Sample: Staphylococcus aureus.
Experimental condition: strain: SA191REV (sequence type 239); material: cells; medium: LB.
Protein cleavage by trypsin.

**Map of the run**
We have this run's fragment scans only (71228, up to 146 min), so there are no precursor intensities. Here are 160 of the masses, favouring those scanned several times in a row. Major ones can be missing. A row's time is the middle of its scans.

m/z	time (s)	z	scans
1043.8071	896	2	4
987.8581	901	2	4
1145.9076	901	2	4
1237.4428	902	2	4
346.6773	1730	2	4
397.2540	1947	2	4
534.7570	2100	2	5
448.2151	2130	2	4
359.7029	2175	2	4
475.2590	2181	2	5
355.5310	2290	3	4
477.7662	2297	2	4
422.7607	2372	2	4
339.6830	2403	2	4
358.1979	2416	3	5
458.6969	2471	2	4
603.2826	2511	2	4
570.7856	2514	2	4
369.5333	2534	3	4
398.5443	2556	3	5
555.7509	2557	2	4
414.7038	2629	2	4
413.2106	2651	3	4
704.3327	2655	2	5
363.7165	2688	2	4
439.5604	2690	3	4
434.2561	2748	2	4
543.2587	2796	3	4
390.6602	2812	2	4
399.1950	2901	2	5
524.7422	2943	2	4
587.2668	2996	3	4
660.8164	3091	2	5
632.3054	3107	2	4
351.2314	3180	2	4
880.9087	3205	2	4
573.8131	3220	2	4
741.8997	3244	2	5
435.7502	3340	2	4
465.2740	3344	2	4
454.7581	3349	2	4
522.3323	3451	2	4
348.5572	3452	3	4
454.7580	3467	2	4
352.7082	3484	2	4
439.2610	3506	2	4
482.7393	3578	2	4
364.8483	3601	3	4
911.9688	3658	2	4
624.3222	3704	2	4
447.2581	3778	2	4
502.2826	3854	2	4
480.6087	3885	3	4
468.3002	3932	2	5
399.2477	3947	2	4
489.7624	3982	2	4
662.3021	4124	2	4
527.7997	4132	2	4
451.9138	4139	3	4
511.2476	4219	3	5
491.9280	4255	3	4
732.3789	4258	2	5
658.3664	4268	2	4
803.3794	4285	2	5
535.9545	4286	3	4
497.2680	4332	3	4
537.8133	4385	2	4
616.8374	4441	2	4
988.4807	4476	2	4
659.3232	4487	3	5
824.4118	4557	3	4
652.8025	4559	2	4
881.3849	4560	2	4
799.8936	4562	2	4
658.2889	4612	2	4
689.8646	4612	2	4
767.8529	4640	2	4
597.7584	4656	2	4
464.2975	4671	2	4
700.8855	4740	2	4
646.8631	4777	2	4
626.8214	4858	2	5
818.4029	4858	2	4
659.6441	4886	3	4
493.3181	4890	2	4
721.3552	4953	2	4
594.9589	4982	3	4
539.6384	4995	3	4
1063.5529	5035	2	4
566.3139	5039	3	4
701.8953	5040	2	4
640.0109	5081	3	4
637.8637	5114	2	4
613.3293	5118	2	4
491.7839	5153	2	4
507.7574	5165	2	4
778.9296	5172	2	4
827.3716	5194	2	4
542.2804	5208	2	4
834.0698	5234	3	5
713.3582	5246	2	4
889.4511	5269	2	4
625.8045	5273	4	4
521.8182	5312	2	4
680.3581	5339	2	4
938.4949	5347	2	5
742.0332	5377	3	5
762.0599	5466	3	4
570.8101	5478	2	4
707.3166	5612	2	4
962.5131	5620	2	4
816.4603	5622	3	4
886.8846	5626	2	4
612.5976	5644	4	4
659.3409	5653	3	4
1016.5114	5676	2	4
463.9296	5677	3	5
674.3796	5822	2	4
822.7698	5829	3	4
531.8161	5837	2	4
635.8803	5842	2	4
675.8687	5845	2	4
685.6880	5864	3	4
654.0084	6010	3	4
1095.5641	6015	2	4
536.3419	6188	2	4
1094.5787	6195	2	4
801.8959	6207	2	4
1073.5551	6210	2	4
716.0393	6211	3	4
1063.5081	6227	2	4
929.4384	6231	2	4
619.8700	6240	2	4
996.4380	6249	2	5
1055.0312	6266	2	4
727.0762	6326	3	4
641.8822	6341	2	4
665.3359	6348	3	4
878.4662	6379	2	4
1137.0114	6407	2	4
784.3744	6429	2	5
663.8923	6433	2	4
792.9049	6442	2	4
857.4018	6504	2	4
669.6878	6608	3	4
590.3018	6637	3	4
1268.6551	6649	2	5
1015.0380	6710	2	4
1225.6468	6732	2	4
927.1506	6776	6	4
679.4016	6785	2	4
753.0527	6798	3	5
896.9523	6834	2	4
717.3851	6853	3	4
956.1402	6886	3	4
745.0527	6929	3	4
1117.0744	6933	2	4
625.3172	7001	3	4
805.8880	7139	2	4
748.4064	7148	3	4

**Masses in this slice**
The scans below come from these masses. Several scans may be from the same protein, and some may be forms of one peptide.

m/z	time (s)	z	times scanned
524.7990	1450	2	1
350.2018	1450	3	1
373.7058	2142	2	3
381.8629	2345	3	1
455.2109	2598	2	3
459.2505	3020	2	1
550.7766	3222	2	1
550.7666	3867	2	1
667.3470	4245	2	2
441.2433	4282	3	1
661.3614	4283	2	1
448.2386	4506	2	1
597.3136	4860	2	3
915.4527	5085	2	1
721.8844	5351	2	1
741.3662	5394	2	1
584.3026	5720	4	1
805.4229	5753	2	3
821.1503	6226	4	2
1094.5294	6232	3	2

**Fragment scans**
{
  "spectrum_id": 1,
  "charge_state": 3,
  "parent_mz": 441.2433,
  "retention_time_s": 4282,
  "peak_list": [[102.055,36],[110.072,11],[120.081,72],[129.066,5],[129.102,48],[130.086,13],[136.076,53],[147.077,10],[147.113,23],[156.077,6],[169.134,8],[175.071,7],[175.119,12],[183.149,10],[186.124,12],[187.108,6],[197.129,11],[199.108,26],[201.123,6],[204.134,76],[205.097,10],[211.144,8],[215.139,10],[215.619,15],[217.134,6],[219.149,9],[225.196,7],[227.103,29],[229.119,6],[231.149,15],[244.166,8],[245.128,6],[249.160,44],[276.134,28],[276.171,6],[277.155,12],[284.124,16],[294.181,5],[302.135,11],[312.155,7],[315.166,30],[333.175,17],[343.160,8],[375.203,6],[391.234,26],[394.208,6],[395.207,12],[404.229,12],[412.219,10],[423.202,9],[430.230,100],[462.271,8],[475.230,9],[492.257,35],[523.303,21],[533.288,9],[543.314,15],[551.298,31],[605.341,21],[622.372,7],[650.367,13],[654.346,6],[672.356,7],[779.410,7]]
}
Peptide call: KFGAFVELPEGK (confidence 99%)
From: General stress protein 13 (yugI_2, A0A6N3DJY1)
Fragment matches: y1 (147.113); y2 (204.134); y3 (333.175); y4 (430.230); y4^2+ (215.619); y5 (543.314); y6 (672.356); b2 (276.171); b4 (404.229); b5 (551.298); b6 (650.367); b7 (779.410); y1-H2O (129.102); y1-NH3 (130.086); y2-H2O (186.124); y2-NH3 (187.108); y3-H2O (315.166); y4-H2O (412.219); y6-H2O (654.346); b5-H2O (533.288); a5 (523.303); a6 (622.372); int GA (129.066); int LP-CO (183.149); int PE-CO (199.108); int VE-CO (201.123); int FG (205.097); int LP (211.144); int PE (227.103); int VE (229.119); int FGA (276.134); int PEG (284.124); int GAFV (375.203); int FGAF (423.202); E immonium (102.055); F immonium (120.081)

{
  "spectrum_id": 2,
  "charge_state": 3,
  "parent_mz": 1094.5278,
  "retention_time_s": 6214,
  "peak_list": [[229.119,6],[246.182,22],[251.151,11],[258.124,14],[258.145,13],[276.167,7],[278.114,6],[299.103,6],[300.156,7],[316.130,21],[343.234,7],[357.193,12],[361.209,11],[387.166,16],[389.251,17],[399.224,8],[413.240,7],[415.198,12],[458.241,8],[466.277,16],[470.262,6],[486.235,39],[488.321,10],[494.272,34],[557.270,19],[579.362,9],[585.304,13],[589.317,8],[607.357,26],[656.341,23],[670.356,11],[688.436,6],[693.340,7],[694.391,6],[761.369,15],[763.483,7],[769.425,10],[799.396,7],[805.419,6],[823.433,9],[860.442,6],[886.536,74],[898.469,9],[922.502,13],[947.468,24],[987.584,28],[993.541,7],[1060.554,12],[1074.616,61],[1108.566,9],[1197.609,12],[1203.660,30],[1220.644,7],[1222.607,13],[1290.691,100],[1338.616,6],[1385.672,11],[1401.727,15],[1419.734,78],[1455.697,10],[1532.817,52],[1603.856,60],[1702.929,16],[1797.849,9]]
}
Peptide call: SGLVHISEVADNYVENVEEHLSVGDEVDVK (confidence 99%)
From: General stress protein 13 (yugI_2, A0A6N3DJY1)
Fragment matches: y2 (246.182); y3 (361.209); y5 (589.317); y7 (761.369); y8 (860.442); y9 (947.468); y10 (1060.554); y11 (1197.609); y13 (1455.697); y16 (1797.849); b3 (258.145); b5 (494.272); b6 (607.357); b7 (694.391); b8 (823.433); b9 (922.502); b10 (993.541); b11 (1108.566); b12 (1222.607); b13 (1385.672); b13^2+ (693.340); b8-H2O (805.419); b25-NH3^2+ (1338.616); a5 (466.277); a6 (579.362); int EVA (300.156)
Probable second peptide in the scan: VAWEVALESESTPTSLVLTR (2+), giving y2 (276.167); b3 (357.193); y3 (389.251); b4 (486.235); y4 (488.321); b5 (585.304); b6 (656.341); y6 (688.436); b7 (769.425); y8 (886.536); b8 (898.469); y9 (987.584); y10 (1074.616); y11 (1203.660); y12 (1290.691); y13 (1419.734); y14 (1532.817); y15 (1603.856); y16 (1702.929)

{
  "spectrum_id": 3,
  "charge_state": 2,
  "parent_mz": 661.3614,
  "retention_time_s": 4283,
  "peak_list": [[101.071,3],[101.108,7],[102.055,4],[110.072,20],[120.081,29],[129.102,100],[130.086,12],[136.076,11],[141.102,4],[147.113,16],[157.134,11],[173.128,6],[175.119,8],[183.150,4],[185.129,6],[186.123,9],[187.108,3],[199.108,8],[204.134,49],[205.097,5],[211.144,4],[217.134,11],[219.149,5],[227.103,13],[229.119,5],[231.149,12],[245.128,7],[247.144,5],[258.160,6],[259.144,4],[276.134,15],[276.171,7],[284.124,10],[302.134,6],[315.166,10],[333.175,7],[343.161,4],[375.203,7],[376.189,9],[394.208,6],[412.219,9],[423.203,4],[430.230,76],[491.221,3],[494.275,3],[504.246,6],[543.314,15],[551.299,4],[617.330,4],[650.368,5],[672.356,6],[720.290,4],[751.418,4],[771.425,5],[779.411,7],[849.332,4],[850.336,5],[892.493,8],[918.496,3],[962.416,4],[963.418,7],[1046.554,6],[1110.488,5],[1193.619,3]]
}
The same neutral mass as scan 1, at another charge and at about the same time. Recurring here: that scan's b6, b7, y1, y2, y3, y4, y5 and y6.
Peptide call: KFGAFVELPEGK (confidence 99%)
From: General stress protein 13 (yugI_2, A0A6N3DJY1)
Fragment matches: y1 (147.113); y2 (204.134); y3 (333.175); y4 (430.230); y5 (543.314); y6 (672.356); y7 (771.425); y8 (918.496); y10 (1046.554); y11 (1193.619); b2 (276.171); b5 (551.299); b6 (650.368); b7 (779.411); b8 (892.493); y1-H2O (129.102); y1-NH3 (130.086); y2-H2O (186.123); y2-NH3 (187.108); y3-H2O (315.166); y4-H2O (412.219); b2-H2O (258.160); b2-NH3 (259.144); a1 (101.108); a7 (751.418); int LP-CO (183.150); int PE-CO (199.108); int FG (205.097); int LP (211.144); int FV-CO (219.149); int PE (227.103); int VE (229.119); int FV (247.144); int FGA (276.134); int PEG (284.124); int GAFV (375.203); int FVE (376.189); int FGAF (423.203); E immonium (102.055); F immonium (120.081)

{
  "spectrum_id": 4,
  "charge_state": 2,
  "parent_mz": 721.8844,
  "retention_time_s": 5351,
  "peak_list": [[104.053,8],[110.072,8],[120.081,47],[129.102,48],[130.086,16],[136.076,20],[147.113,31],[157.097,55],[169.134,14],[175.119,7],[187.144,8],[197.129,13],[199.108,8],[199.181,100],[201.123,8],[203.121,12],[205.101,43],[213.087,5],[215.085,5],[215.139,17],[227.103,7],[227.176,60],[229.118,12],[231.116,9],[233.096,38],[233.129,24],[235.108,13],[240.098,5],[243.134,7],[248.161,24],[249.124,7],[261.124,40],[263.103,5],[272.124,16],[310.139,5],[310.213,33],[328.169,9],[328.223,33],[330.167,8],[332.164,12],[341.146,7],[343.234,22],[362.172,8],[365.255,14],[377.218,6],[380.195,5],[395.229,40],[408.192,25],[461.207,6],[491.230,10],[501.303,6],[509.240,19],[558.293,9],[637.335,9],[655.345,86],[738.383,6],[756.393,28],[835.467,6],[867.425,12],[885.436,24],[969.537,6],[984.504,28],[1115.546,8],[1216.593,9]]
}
Peptide call: LLTMVETPYFTK (confidence 99%)
From: Insulinase family protein (ACR79_03070, A0A0E7DX57)
Fragment matches: y1 (147.113); y2 (248.161); y3 (395.229); y4 (558.293); y5 (655.345); y6 (756.393); y7 (885.436); y8 (984.504); y9 (1115.546); y10 (1216.593); b2 (227.176); b3 (328.223); y1-H2O (129.102); y1-NH3 (130.086); y3-H2O (377.218); y5-H2O (637.335); y6-H2O (738.383); y7-H2O (867.425); b3-H2O (310.213); a2 (199.181); int LT-CO (187.144); int LT-H2O (197.129); int TP (199.108); int VE-CO (201.123); int MV-CO (203.121); int TM-CO (205.101); int TM-H2O (215.085); int LT (215.139); int VE (229.118); int MV (231.116); int TM (233.096); int PY-CO (233.129); int FT (249.124); int PY (261.124); int VET (330.167); int TMV (332.164); int TPY (362.172); int PYF (408.192); int TMVE (461.207); int TPYF (509.240); M immonium (104.053); F immonium (120.081); Y immonium (136.076)

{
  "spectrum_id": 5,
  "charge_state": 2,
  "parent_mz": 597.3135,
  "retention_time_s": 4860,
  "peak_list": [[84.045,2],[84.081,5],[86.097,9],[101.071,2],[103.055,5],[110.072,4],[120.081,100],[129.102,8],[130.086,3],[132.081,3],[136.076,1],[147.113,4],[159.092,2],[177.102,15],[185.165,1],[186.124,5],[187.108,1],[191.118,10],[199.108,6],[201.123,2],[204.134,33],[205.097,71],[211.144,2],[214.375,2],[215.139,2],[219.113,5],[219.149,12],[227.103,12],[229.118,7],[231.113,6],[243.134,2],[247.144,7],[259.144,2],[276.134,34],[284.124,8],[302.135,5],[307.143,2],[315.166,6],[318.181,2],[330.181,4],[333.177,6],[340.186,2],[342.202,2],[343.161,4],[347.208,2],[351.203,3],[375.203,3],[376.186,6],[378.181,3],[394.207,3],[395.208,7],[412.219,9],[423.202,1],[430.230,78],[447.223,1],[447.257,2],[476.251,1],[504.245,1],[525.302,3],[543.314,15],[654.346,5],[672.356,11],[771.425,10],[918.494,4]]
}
Relative to scan 1, this peptide measures about 128.10 Da lighter. The peaks in common include that scan's y1, y2, y3, y4, y5 and y6. Moved by the same mass: that scan's b4 to 276.134 (b3 here), b5 to 423.202 (b4 here).
Peptide call: FGAFVELPEGK (confidence 99%)
From: General stress protein 13 (yugI_2, A0A6N3DJY1)
Fragment matches: y1 (147.113); y2 (204.134); y3 (333.177); y4 (430.230); y5 (543.314); y6 (672.356); y7 (771.425); y8 (918.494); b2 (205.097); b3 (276.134); b4 (423.202); y1-H2O (129.102); y1-NH3 (130.086); y2-H2O (186.124); y2-NH3 (187.108); y3-H2O (315.166); y4-H2O (412.219); y5-H2O (525.302); y6-H2O (654.346); a2 (177.102); a4 (395.208); int AF-CO (191.118); int PE-CO (199.108); int VE-CO (201.123); int LP (211.144); int EL-CO (215.139); int AF (219.113); int FV-CO (219.149); int PE (227.103); int VE (229.118); int EL (243.134); int FV (247.144); int PEG (284.124); int AFV (318.181); int ELP (340.186); int VEL (342.202); int GAFV (375.203); int FVE (376.186); int AFVE (447.223); E-H2O immonium (84.045); K-NH3 immonium (84.081); L/I immonium (86.097); F immonium (120.081)

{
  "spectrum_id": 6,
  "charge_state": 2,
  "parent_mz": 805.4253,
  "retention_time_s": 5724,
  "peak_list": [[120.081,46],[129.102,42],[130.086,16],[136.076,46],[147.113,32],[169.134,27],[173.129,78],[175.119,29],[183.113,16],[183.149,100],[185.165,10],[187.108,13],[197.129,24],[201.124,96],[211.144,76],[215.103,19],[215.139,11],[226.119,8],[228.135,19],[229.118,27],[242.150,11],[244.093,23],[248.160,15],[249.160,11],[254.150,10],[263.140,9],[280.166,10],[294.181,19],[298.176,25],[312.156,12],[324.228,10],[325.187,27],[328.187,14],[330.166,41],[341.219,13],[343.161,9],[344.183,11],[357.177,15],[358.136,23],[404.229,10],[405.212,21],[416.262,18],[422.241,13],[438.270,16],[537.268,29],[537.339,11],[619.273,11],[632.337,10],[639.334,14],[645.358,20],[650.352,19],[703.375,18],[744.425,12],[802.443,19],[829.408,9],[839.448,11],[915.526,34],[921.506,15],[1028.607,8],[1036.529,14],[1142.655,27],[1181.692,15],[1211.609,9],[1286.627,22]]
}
Peptide call: VDIAGSVESIYDITK (confidence 90%)
From: Insulinase family protein (ACR79_03070, A0A0E7DX57)
Fragment matches: y1 (147.113); y2 (248.160); y5 (639.334); y7 (839.448); y11 (1211.609); b2 (215.103); b3 (328.187); y1-H2O (129.102); y1-NH3 (130.086); a2 (187.108); Y immonium (136.076)

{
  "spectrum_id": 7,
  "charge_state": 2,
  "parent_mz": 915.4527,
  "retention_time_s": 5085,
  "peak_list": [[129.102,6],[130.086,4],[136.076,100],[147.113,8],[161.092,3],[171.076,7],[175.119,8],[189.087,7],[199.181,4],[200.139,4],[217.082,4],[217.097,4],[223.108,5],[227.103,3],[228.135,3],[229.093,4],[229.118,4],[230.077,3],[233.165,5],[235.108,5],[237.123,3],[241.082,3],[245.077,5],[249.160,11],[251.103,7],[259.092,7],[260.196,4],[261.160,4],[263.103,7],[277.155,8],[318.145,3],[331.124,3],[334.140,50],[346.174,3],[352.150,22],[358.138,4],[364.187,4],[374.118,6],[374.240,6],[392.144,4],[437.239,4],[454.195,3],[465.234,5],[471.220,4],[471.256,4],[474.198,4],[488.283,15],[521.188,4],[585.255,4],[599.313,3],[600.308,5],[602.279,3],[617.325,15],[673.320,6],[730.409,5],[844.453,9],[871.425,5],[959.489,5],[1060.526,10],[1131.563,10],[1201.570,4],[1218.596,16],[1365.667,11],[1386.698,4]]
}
Peptide call: TSYLFSATDNIENNIK (confidence 99%)
From: Insulinase family protein (ACR79_03070, A0A0E7DX57)
Fragment matches: y1 (147.113); y2 (260.196); y3 (374.240); y4 (488.283); y5 (617.325); y6 (730.409); y7 (844.453); y9 (1060.526); y10 (1131.563); y11 (1218.596); y12 (1365.667); b2 (189.087); b3 (352.150); b4 (465.234); b8 (871.425); y1-H2O (129.102); y1-NH3 (130.086); y4-NH3 (471.256); y5-H2O (599.313); y11-NH3 (1201.570); b2-H2O (171.076); b3-H2O (334.140); a2 (161.092); a4 (437.239); int NI-CO (200.139); int TD (217.082); int FS-H2O (217.097); int SY-CO (223.108); int NI (228.135); int NN (229.093); int DN (230.077); int LF-CO (233.165); int FS (235.108); int YL-CO (249.160); int SY (251.103); int LF (261.160); int YL (277.155); int TDN (331.124); int SYL-H2O (346.174); int ENN (358.138); int SYL (364.187); int NIEN (471.220); Y immonium (136.076)

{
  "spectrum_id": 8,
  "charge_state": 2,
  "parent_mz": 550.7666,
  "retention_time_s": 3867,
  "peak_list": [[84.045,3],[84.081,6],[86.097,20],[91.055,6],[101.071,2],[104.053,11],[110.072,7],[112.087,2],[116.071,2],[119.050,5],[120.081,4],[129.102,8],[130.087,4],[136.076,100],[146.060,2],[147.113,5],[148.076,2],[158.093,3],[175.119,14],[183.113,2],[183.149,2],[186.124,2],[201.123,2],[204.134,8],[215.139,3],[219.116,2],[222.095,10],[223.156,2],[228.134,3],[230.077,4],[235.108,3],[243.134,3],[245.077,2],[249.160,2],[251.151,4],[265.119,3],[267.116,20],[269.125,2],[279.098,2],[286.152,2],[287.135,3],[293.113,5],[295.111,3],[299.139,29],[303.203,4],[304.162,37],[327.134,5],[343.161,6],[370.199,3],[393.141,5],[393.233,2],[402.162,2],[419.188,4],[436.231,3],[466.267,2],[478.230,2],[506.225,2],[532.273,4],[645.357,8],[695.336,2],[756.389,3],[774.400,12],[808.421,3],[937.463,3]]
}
Peptide call: YYELIDER (confidence 99%)
From: Insulinase family protein (ACR79_03070, A0A0E7DX57)
Fragment matches: y1 (175.119); y2 (304.162); y3 (419.188); y4 (532.273); y5 (645.357); y6 (774.400); y7 (937.463); b2 (327.134); y1-NH3 (158.093); y2-H2O (286.152); y2-NH3 (287.135); y3-NH3 (402.162); y6-H2O (756.389); a2 (299.139); int EL-CO (215.139); int EL (243.134); int DE (245.077); int YE-CO (265.119); int YE (293.113); E-H2O immonium (84.045); L/I immonium (86.097); R-NH3 immonium (112.087); Y immonium (136.076)

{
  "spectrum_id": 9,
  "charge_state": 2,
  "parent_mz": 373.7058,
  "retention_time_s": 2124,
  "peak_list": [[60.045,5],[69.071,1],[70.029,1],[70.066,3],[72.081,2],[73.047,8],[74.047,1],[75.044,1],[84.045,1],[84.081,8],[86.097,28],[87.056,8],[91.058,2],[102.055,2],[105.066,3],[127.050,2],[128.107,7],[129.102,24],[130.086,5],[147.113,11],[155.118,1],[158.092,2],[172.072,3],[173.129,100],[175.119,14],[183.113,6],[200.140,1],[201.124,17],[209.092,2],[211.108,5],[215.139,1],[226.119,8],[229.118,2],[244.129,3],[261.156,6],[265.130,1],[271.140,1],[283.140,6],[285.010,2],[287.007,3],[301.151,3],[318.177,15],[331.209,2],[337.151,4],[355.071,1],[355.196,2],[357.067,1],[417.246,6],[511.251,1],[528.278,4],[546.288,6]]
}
Peptide call: SIEVGNK (confidence 98%)
From: General stress protein 13 (yugI_2, A0A6N3DJY1)
Fragment matches: y1 (147.113); y2 (261.156); y3 (318.177); y4 (417.246); y5 (546.288); b2 (201.124); y1-H2O (129.102); y1-NH3 (130.086); y2-NH3 (244.129); y3-NH3 (301.151); y5-H2O (528.278); b2-H2O (183.113); a1 (60.045); a2 (173.129); int GN (172.072); int EV-H2O (211.108); int EV (229.118); int VGN (271.140); V immonium (72.081); E-H2O immonium (84.045); K-NH3 immonium (84.081); L/I immonium (86.097); N immonium (87.056); E immonium (102.055)

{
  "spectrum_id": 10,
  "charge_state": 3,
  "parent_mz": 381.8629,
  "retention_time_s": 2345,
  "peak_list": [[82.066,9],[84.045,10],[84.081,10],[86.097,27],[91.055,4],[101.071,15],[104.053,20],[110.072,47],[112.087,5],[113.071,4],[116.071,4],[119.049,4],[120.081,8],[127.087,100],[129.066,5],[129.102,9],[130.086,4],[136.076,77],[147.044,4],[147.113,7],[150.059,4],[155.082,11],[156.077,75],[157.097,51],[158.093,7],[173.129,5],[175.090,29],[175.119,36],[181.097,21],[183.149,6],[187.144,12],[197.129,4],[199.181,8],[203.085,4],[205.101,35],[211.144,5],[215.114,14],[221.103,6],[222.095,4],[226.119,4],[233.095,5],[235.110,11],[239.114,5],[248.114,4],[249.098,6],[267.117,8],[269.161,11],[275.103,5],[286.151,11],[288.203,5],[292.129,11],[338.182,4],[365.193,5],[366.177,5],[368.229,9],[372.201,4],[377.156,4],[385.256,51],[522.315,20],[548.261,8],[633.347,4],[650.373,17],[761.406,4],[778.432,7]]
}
Peptide call: AMYQQHPIR (confidence 99%)
From: Insulinase family protein (ACR79_03070, A0A0E7DX57)
Fragment matches: y1 (175.119); y2 (288.203); y3 (385.256); y4 (522.315); y5 (650.373); y6 (778.432); b2 (203.085); y1-NH3 (158.093); y3-NH3 (368.229); y5-NH3 (633.347); y6-NH3 (761.406); a2 (175.090); Q-NH3 immonium (84.045); L/I immonium (86.097); Q immonium (101.071); M immonium (104.053); H immonium (110.072); R-NH3 immonium (112.087); Y immonium (136.076)

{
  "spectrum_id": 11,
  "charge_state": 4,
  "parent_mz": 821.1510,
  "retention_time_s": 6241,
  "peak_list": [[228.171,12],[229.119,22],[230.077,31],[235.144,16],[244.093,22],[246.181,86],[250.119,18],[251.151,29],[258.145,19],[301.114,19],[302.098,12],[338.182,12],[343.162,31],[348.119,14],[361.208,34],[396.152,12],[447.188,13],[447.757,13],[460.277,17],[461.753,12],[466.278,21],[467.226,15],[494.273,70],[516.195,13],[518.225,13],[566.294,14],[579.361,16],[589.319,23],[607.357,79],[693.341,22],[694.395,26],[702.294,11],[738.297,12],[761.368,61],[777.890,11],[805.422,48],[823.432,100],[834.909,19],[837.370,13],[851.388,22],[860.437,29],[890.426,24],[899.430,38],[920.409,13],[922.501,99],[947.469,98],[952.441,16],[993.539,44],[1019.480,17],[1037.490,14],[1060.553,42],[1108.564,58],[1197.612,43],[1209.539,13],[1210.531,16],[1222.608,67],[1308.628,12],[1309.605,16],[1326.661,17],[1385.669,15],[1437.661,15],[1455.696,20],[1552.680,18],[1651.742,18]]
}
The same neutral mass as scan 2, in a different charge state and at about the same time. The peaks in common include that scan's y3, y5, y7, y8, y9, y10, y11 and y13.
Peptide call: SGLVHISEVADNYVENVEEHLSVGDEVDVK (confidence 99%)
From: General stress protein 13 (yugI_2, A0A6N3DJY1)
Fragment matches: y2 (246.181); y3 (361.208); y4 (460.277); y5 (589.319); y7 (761.368); y8 (860.437); y9 (947.469); y10 (1060.553); y11 (1197.612); y12 (1326.661); y13 (1455.696); y14^2+ (777.890); y15^2+ (834.909); y16^2+ (899.430); b3 (258.145); b5 (494.273); b6 (607.357); b7 (694.395); b8 (823.432); b9 (922.501); b9^2+ (461.753); b10 (993.539); b11 (1108.564); b12 (1222.608); b13 (1385.669); b13^2+ (693.341); y2-H2O (228.171); y16-H2O^2+ (890.426); b8-H2O (805.422); a5 (466.278); a6 (579.361); int EV (229.119); int DN (230.077); int EN (244.093); int HI (251.151); int ADN (301.114); int GDE (302.098); int HIS (338.182); int VEN (343.162); int EEH (396.152); int HISE (467.226)

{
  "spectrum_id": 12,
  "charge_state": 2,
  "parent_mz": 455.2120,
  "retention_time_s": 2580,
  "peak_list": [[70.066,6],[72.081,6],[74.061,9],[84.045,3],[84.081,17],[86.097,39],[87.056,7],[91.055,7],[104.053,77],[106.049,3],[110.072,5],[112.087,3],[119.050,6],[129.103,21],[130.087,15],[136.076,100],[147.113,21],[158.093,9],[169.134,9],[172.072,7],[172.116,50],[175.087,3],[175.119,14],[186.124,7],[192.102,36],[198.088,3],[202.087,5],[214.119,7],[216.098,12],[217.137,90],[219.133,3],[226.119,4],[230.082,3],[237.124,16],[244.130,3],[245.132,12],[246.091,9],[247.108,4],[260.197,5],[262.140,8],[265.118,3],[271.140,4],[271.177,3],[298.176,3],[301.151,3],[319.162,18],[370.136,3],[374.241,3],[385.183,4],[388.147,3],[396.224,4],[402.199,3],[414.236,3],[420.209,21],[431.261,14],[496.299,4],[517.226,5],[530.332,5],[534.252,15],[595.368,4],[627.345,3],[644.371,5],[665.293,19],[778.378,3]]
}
Peptide call: MINEM(+15.99)QK (confidence 25%); anything else (confidence 75%)
From: CRISPR-associated endonuclease Cas9 (cas9, J7RUA5), if the peptide is right
Fragment matches: y1 (147.113); y5 (665.293); y6 (778.378); b2 (245.132); y1-H2O (129.103); y1-NH3 (130.087); a2 (217.137); E-H2O immonium (84.045); K-NH3 immonium (84.081); L/I immonium (86.097); N immonium (87.056); M immonium (104.053)
Probable second peptide in the scan: YTNVGNLK (2+), giving y2 (260.197); b2 (265.118); y3 (374.241); y4 (431.261); y5 (530.332); y6 (644.371)

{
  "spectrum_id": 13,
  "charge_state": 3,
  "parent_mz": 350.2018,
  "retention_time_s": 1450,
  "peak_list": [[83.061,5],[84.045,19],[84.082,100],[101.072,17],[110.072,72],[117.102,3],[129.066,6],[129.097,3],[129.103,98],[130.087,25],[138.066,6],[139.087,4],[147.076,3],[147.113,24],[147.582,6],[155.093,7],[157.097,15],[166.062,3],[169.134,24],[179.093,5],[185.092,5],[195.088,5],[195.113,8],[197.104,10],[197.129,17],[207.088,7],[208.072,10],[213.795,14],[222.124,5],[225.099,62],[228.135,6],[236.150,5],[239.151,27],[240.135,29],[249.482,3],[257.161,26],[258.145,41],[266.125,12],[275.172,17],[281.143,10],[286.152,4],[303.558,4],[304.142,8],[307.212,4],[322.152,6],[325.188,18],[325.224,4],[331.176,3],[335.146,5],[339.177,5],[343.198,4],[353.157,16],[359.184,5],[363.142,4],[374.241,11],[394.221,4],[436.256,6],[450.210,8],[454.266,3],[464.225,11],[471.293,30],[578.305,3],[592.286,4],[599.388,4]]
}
Peptide call: PSHQKPVQK (confidence 99%)
From: General stress protein 13 (yugI_2, A0A6N3DJY1)
Fragment matches: y1 (147.113); y2 (275.172); y3 (374.241); y4 (471.293); y4^2+ (236.150); y5 (599.388); b2 (185.092); b3 (322.152); b4 (450.210); b5 (578.305); y1-H2O (129.103); y1-NH3 (130.087); y2-H2O (257.161); y2-NH3 (258.145); y4-NH3 (454.266); b3-H2O (304.142); b5-NH3^2+ (281.143); a2 (157.097); int PVQ (325.188); int KPV (325.224); int SHQ-H2O (335.146); int SHQ (353.157); int HQK (394.221); Q-NH3 immonium (84.045); K-NH3 immonium (84.082); Q immonium (101.072); H immonium (110.072)

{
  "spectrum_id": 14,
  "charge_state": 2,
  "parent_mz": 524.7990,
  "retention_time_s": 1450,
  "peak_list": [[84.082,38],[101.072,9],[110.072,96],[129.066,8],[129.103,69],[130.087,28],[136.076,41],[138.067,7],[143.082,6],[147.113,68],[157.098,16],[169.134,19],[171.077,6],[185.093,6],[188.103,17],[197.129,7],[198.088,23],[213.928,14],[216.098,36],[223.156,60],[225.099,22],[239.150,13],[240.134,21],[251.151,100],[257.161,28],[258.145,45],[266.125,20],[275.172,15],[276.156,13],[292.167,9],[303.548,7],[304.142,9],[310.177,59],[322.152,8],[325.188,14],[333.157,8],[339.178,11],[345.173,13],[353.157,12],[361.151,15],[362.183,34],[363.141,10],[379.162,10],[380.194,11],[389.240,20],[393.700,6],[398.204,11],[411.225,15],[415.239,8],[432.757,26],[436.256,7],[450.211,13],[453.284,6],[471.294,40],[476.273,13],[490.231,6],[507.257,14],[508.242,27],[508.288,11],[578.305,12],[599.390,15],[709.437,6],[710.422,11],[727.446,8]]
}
The same neutral mass as scan 13, in a different charge state and at about the same time. Shared peaks include that scan's b2, b3, b4, b5, y1, y2, y4 and y5.
Peptide call: PSHQKPVQK (confidence 99%)
From: General stress protein 13 (yugI_2, A0A6N3DJY1)
Fragment matches: y1 (147.113); y2 (275.172); y4 (471.294); y5 (599.390); y6 (727.446); y7^2+ (432.757); y8^2+ (476.273); b2 (185.093); b3 (322.152); b4 (450.211); b5 (578.305); y1-H2O (129.103); y1-NH3 (130.087); y2-H2O (257.161); y2-NH3 (258.145); y4-H2O (453.284); y6-NH3 (710.422); b3-H2O (304.142); a2 (157.098); int PVQ (325.188); int SHQ (353.157); K-NH3 immonium (84.082); Q immonium (101.072); H immonium (110.072)

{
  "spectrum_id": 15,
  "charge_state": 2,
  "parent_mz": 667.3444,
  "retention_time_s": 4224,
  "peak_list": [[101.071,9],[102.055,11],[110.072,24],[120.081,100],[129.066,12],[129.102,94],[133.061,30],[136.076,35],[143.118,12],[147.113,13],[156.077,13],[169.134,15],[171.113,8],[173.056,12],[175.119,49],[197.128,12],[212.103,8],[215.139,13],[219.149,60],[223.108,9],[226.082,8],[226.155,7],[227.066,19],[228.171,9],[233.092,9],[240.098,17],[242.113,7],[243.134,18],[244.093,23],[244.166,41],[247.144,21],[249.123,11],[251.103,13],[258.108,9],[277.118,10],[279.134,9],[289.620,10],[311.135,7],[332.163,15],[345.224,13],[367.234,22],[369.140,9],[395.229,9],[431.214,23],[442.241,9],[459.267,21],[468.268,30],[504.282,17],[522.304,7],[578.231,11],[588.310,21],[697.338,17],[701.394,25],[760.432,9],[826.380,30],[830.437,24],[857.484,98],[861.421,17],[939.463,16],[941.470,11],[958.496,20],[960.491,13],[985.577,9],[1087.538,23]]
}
Peptide call: VFEQELENGLR (confidence 90%)
From: Insulinase family protein (ACR79_03070, A0A0E7DX57)
Fragment matches: y1 (175.119); y3 (345.224); y4 (459.267); y5 (588.310); y6 (701.394); y7 (830.437); y8 (958.496); y9 (1087.538); b2 (247.144); y4-NH3 (442.241); y8-NH3 (941.470); a2 (219.149); Q immonium (101.071); E immonium (102.055); F immonium (120.081)

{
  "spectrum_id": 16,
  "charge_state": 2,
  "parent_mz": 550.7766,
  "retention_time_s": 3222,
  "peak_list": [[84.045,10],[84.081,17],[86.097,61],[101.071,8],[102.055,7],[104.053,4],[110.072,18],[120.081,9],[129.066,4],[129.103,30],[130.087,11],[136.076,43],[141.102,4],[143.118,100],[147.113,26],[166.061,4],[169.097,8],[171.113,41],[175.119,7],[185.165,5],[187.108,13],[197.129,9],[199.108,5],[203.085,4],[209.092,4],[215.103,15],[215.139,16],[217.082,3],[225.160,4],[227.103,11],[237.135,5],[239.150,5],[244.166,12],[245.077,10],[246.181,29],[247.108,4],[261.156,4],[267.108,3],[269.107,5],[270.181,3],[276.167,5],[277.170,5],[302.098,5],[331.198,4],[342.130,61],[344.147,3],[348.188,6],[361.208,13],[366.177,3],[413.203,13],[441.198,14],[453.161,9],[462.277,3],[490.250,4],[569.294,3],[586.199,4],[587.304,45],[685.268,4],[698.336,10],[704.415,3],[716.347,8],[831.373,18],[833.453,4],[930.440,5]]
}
Peptide call: GLVDEPEDVK (confidence 99%)
From: Insulinase family protein (ACR79_03070, A0A0E7DX57)
Fragment matches: y1 (147.113); y2 (246.181); y3 (361.208); y4 (490.250); y5 (587.304); y6 (716.347); y7 (831.373); y8 (930.440); b2 (171.113); b3 (270.181); y1-H2O (129.103); y1-NH3 (130.087); y5-H2O (569.294); y6-H2O (698.336); a2 (143.118); int VD-CO (187.108); int EP-CO (199.108); int EP-H2O (209.092); int VD (215.103); int DE-CO (217.082); int EP (227.103); int DE (245.077); int DEP (342.130); int VDE (344.147); int VDEP (441.198); E-H2O immonium (84.045); K-NH3 immonium (84.081); L/I immonium (86.097); E immonium (102.055)

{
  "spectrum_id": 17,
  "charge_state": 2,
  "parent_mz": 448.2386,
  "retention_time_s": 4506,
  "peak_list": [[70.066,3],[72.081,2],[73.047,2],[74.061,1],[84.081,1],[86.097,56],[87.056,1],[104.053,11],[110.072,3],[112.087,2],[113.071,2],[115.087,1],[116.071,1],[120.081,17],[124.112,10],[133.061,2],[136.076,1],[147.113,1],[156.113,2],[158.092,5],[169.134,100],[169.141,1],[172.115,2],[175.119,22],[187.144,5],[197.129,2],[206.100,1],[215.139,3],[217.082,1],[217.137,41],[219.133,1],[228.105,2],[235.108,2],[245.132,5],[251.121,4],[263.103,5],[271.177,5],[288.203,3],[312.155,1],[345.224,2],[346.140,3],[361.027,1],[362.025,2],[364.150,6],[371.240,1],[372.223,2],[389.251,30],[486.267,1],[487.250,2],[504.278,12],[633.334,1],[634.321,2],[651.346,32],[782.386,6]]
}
Peptide call: LMFDTLR (confidence 99%)
From: Insulinase family protein (ACR79_03070, A0A0E7DX57)
Fragment matches: y1 (175.119); y2 (288.203); y3 (389.251); y4 (504.278); y5 (651.346); y6 (782.386); b2 (245.132); y1-NH3 (158.092); y2-NH3 (271.177); y3-H2O (371.240); y3-NH3 (372.223); y4-H2O (486.267); y4-NH3 (487.250); y5-H2O (633.334); y5-NH3 (634.321); a2 (217.137); int TL-CO (187.144); int TL-H2O (197.129); int TL (215.139); int DT (217.082); int FD-CO (235.108); int FD (263.103); int FDT-H2O (346.140); int FDT (364.150); T immonium (74.061); L/I immonium (86.097); M immonium (104.053); R-NH3 immonium (112.087); F immonium (120.081)

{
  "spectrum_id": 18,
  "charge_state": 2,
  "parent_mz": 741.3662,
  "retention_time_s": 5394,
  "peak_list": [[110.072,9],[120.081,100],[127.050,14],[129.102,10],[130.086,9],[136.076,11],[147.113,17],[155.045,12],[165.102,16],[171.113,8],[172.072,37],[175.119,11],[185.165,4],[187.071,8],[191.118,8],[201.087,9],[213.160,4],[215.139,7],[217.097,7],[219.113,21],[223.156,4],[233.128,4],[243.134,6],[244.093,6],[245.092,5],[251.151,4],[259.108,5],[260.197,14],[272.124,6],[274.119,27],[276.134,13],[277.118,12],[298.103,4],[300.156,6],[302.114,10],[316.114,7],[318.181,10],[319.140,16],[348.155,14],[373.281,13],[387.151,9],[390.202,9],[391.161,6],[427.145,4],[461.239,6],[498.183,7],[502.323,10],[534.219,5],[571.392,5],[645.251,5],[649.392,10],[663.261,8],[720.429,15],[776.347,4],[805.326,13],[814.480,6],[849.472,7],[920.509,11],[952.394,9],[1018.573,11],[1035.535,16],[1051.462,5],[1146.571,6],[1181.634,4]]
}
Peptide call: GNFQDAEAFELLK (confidence 99%)
From: Insulinase family protein (ACR79_03070, A0A0E7DX57)
Fragment matches: y1 (147.113); y2 (260.197); y3 (373.281); y4 (502.323); y5 (649.392); y6 (720.429); y7 (849.472); y8 (920.509); y9 (1035.535); b2 (172.072); b3 (319.140); y1-H2O (129.102); y1-NH3 (130.086); y10-NH3 (1146.571); b2-NH3 (155.045); b3-NH3 (302.114); int DA (187.071); int AF-CO (191.118); int AE (201.087); int EL-CO (215.139); int AF (219.113); int EL (243.134); int QD (244.093); int FE-H2O (259.108); int AEA (272.124); int FQ (276.134); int FE (277.118); int DAE-H2O (298.103); int DAE (316.114); int EAF (348.155); int DAEA (387.151); int FEL (390.202); int FQD (391.161); int AFEL (461.239); F immonium (120.081)

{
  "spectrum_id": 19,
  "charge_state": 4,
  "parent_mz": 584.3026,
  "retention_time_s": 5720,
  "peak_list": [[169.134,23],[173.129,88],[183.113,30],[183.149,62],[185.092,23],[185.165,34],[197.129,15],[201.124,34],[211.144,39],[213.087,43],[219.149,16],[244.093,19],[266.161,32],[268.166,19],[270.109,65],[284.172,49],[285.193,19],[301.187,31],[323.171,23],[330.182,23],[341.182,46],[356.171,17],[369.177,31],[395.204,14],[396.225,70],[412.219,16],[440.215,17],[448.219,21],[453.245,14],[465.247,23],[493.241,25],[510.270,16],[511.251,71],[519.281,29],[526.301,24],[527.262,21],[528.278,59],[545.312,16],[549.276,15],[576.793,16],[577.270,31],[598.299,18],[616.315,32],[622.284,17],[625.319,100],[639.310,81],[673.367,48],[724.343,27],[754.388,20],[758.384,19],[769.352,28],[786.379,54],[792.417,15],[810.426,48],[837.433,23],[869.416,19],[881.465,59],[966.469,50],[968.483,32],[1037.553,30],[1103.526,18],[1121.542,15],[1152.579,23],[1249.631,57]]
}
Peptide call: PLGQDQFVTVPDGVAHFLEHK (confidence 50%); PIGQDQFVTVPDGVAHFLEHK (confidence 50%)
These differ only by I and L, which have the same mass.
From: Insulinase family protein (ACR79_03070, A0A0E7DX57)
Fragment matches for the first candidate: y2 (284.172); y4 (526.301); y5 (673.367); y6 (810.426); y7 (881.465); y9 (1037.553); y9^2+ (519.281); y10 (1152.579); y10^2+ (576.793); y11 (1249.631); y11^2+ (625.319); b2 (211.144); b3 (268.166); b4 (396.225); b5 (511.251); b6 (639.310); b7 (786.379); y2-H2O (266.161); y3-H2O (395.204); y6-H2O (792.417); y9-H2O^2+ (510.270); y11-H2O^2+ (616.315); b5-H2O (493.241); b6-NH3 (622.284); b7-NH3 (769.352); b9-H2O (968.483); a2 (183.149); a7 (758.384); int VP-CO (169.134); int VT-CO (173.129); int VT-H2O (183.113); int PD-CO (185.092); int VP (197.129); int VT (201.124); int PD (213.087); int QD (244.093); int PDG (270.109); int AHF (356.171); int VPDG (369.177); int PDGVA (440.215); int HFLE (527.262); int PDGVAH (577.270)

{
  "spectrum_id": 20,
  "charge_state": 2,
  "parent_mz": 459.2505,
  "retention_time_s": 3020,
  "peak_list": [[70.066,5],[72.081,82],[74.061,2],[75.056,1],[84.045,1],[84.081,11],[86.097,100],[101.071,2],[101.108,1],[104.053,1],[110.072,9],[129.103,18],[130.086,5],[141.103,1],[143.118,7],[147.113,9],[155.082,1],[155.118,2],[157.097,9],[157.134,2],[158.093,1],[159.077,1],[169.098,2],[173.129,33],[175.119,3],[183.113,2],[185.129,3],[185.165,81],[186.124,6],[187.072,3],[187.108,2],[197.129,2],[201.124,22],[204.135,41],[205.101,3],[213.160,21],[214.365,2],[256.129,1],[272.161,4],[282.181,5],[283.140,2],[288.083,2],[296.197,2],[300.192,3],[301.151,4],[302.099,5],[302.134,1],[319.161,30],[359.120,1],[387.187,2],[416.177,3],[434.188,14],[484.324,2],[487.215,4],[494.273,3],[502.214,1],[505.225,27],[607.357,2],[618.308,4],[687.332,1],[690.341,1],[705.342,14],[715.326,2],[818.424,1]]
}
Peptide call: VLSIADDGK (confidence 99%)
From: General stress protein 13 (yugI_2, A0A6N3DJY1)
Fragment matches: y1 (147.113); y2 (204.135); y3 (319.161); y4 (434.188); y5 (505.225); y6 (618.308); y7 (705.342); y8 (818.424); b2 (213.160); b3 (300.192); y1-H2O (129.103); y1-NH3 (130.086); y2-H2O (186.124); y2-NH3 (187.108); y3-H2O (301.151); y3-NH3 (302.134); y4-H2O (416.177); y5-H2O (487.215); y7-H2O (687.332); b3-H2O (282.181); a2 (185.165); int IA-CO (157.134); int AD-CO (159.077); int LS-CO (173.129); int LS-H2O (183.113); int IA (185.129); int AD (187.072); int LS (201.124); int SIA (272.161); int DDG (288.083); int ADD (302.099); int ADDG (359.120); int SIAD (387.187); V immonium (72.081); K-NH3 immonium (84.081); L/I immonium (86.097); K immonium (101.108)

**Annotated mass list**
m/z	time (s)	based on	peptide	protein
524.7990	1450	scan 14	PSHQKPVQK	General stress protein 13 (A0A6N3DJY1)
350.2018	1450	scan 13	PSHQKPVQK	General stress protein 13 (A0A6N3DJY1)
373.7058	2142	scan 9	SIEVGNK	General stress protein 13 (A0A6N3DJY1)
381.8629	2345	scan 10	AMYQQHPIR	Insulinase family protein (A0A0E7DX57)
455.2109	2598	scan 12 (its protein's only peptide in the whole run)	MINEM(+15.99)QK (only a guess)	cas9, if the peptide is right (rests on one peptide)
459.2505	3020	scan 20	VLSIADDGK	General stress protein 13 (A0A6N3DJY1)
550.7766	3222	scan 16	GLVDEPEDVK	Insulinase family protein (A0A0E7DX57)
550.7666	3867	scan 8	YYELIDER	Insulinase family protein (A0A0E7DX57)
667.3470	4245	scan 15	VFEQELENGLR	Insulinase family protein (A0A0E7DX57)
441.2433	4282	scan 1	KFGAFVELPEGK	General stress protein 13 (A0A6N3DJY1)
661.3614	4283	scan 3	KFGAFVELPEGK	General stress protein 13 (A0A6N3DJY1)
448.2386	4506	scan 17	LMFDTLR	Insulinase family protein (A0A0E7DX57)
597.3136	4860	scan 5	FGAFVELPEGK	General stress protein 13 (A0A6N3DJY1)
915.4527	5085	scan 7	TSYLFSATDNIENNIK	Insulinase family protein (A0A0E7DX57)
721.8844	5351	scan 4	LLTMVETPYFTK	Insulinase family protein (A0A0E7DX57)
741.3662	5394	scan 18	GNFQDAEAFELLK	Insulinase family protein (A0A0E7DX57)
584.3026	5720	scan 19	PLGQDQFVTVPDGVAHFLEHK (I or L uncertain)	Insulinase family protein (A0A0E7DX57)
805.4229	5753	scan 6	VDIAGSVESIYDITK	Insulinase family protein (A0A0E7DX57)
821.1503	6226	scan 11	SGLVHISEVADNYVENVEEHLSVGDEVDVK	General stress protein 13 (A0A6N3DJY1)
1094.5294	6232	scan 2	SGLVHISEVADNYVENVEEHLSVGDEVDVK	General stress protein 13 (A0A6N3DJY1)

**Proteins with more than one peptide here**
- Scans 1, 2, 3, 5, 9, 11, 13, 14 and 20: 6 peptides of General stress protein 13 (yugI_2, A0A6N3DJY1). These scans cover residues 2-8, 18-68 and 88-96 of its 133 residues.
- Scans 4, 6, 7, 8, 10, 15, 16, 17, 18 and 19: 10 peptides of Insulinase family protein (ACR79_03070, A0A0E7DX57). These scans cover residues 5-23, 52-72, 101-116, 118-129, 154-184, 235-244 and 348-360 of its 428 residues.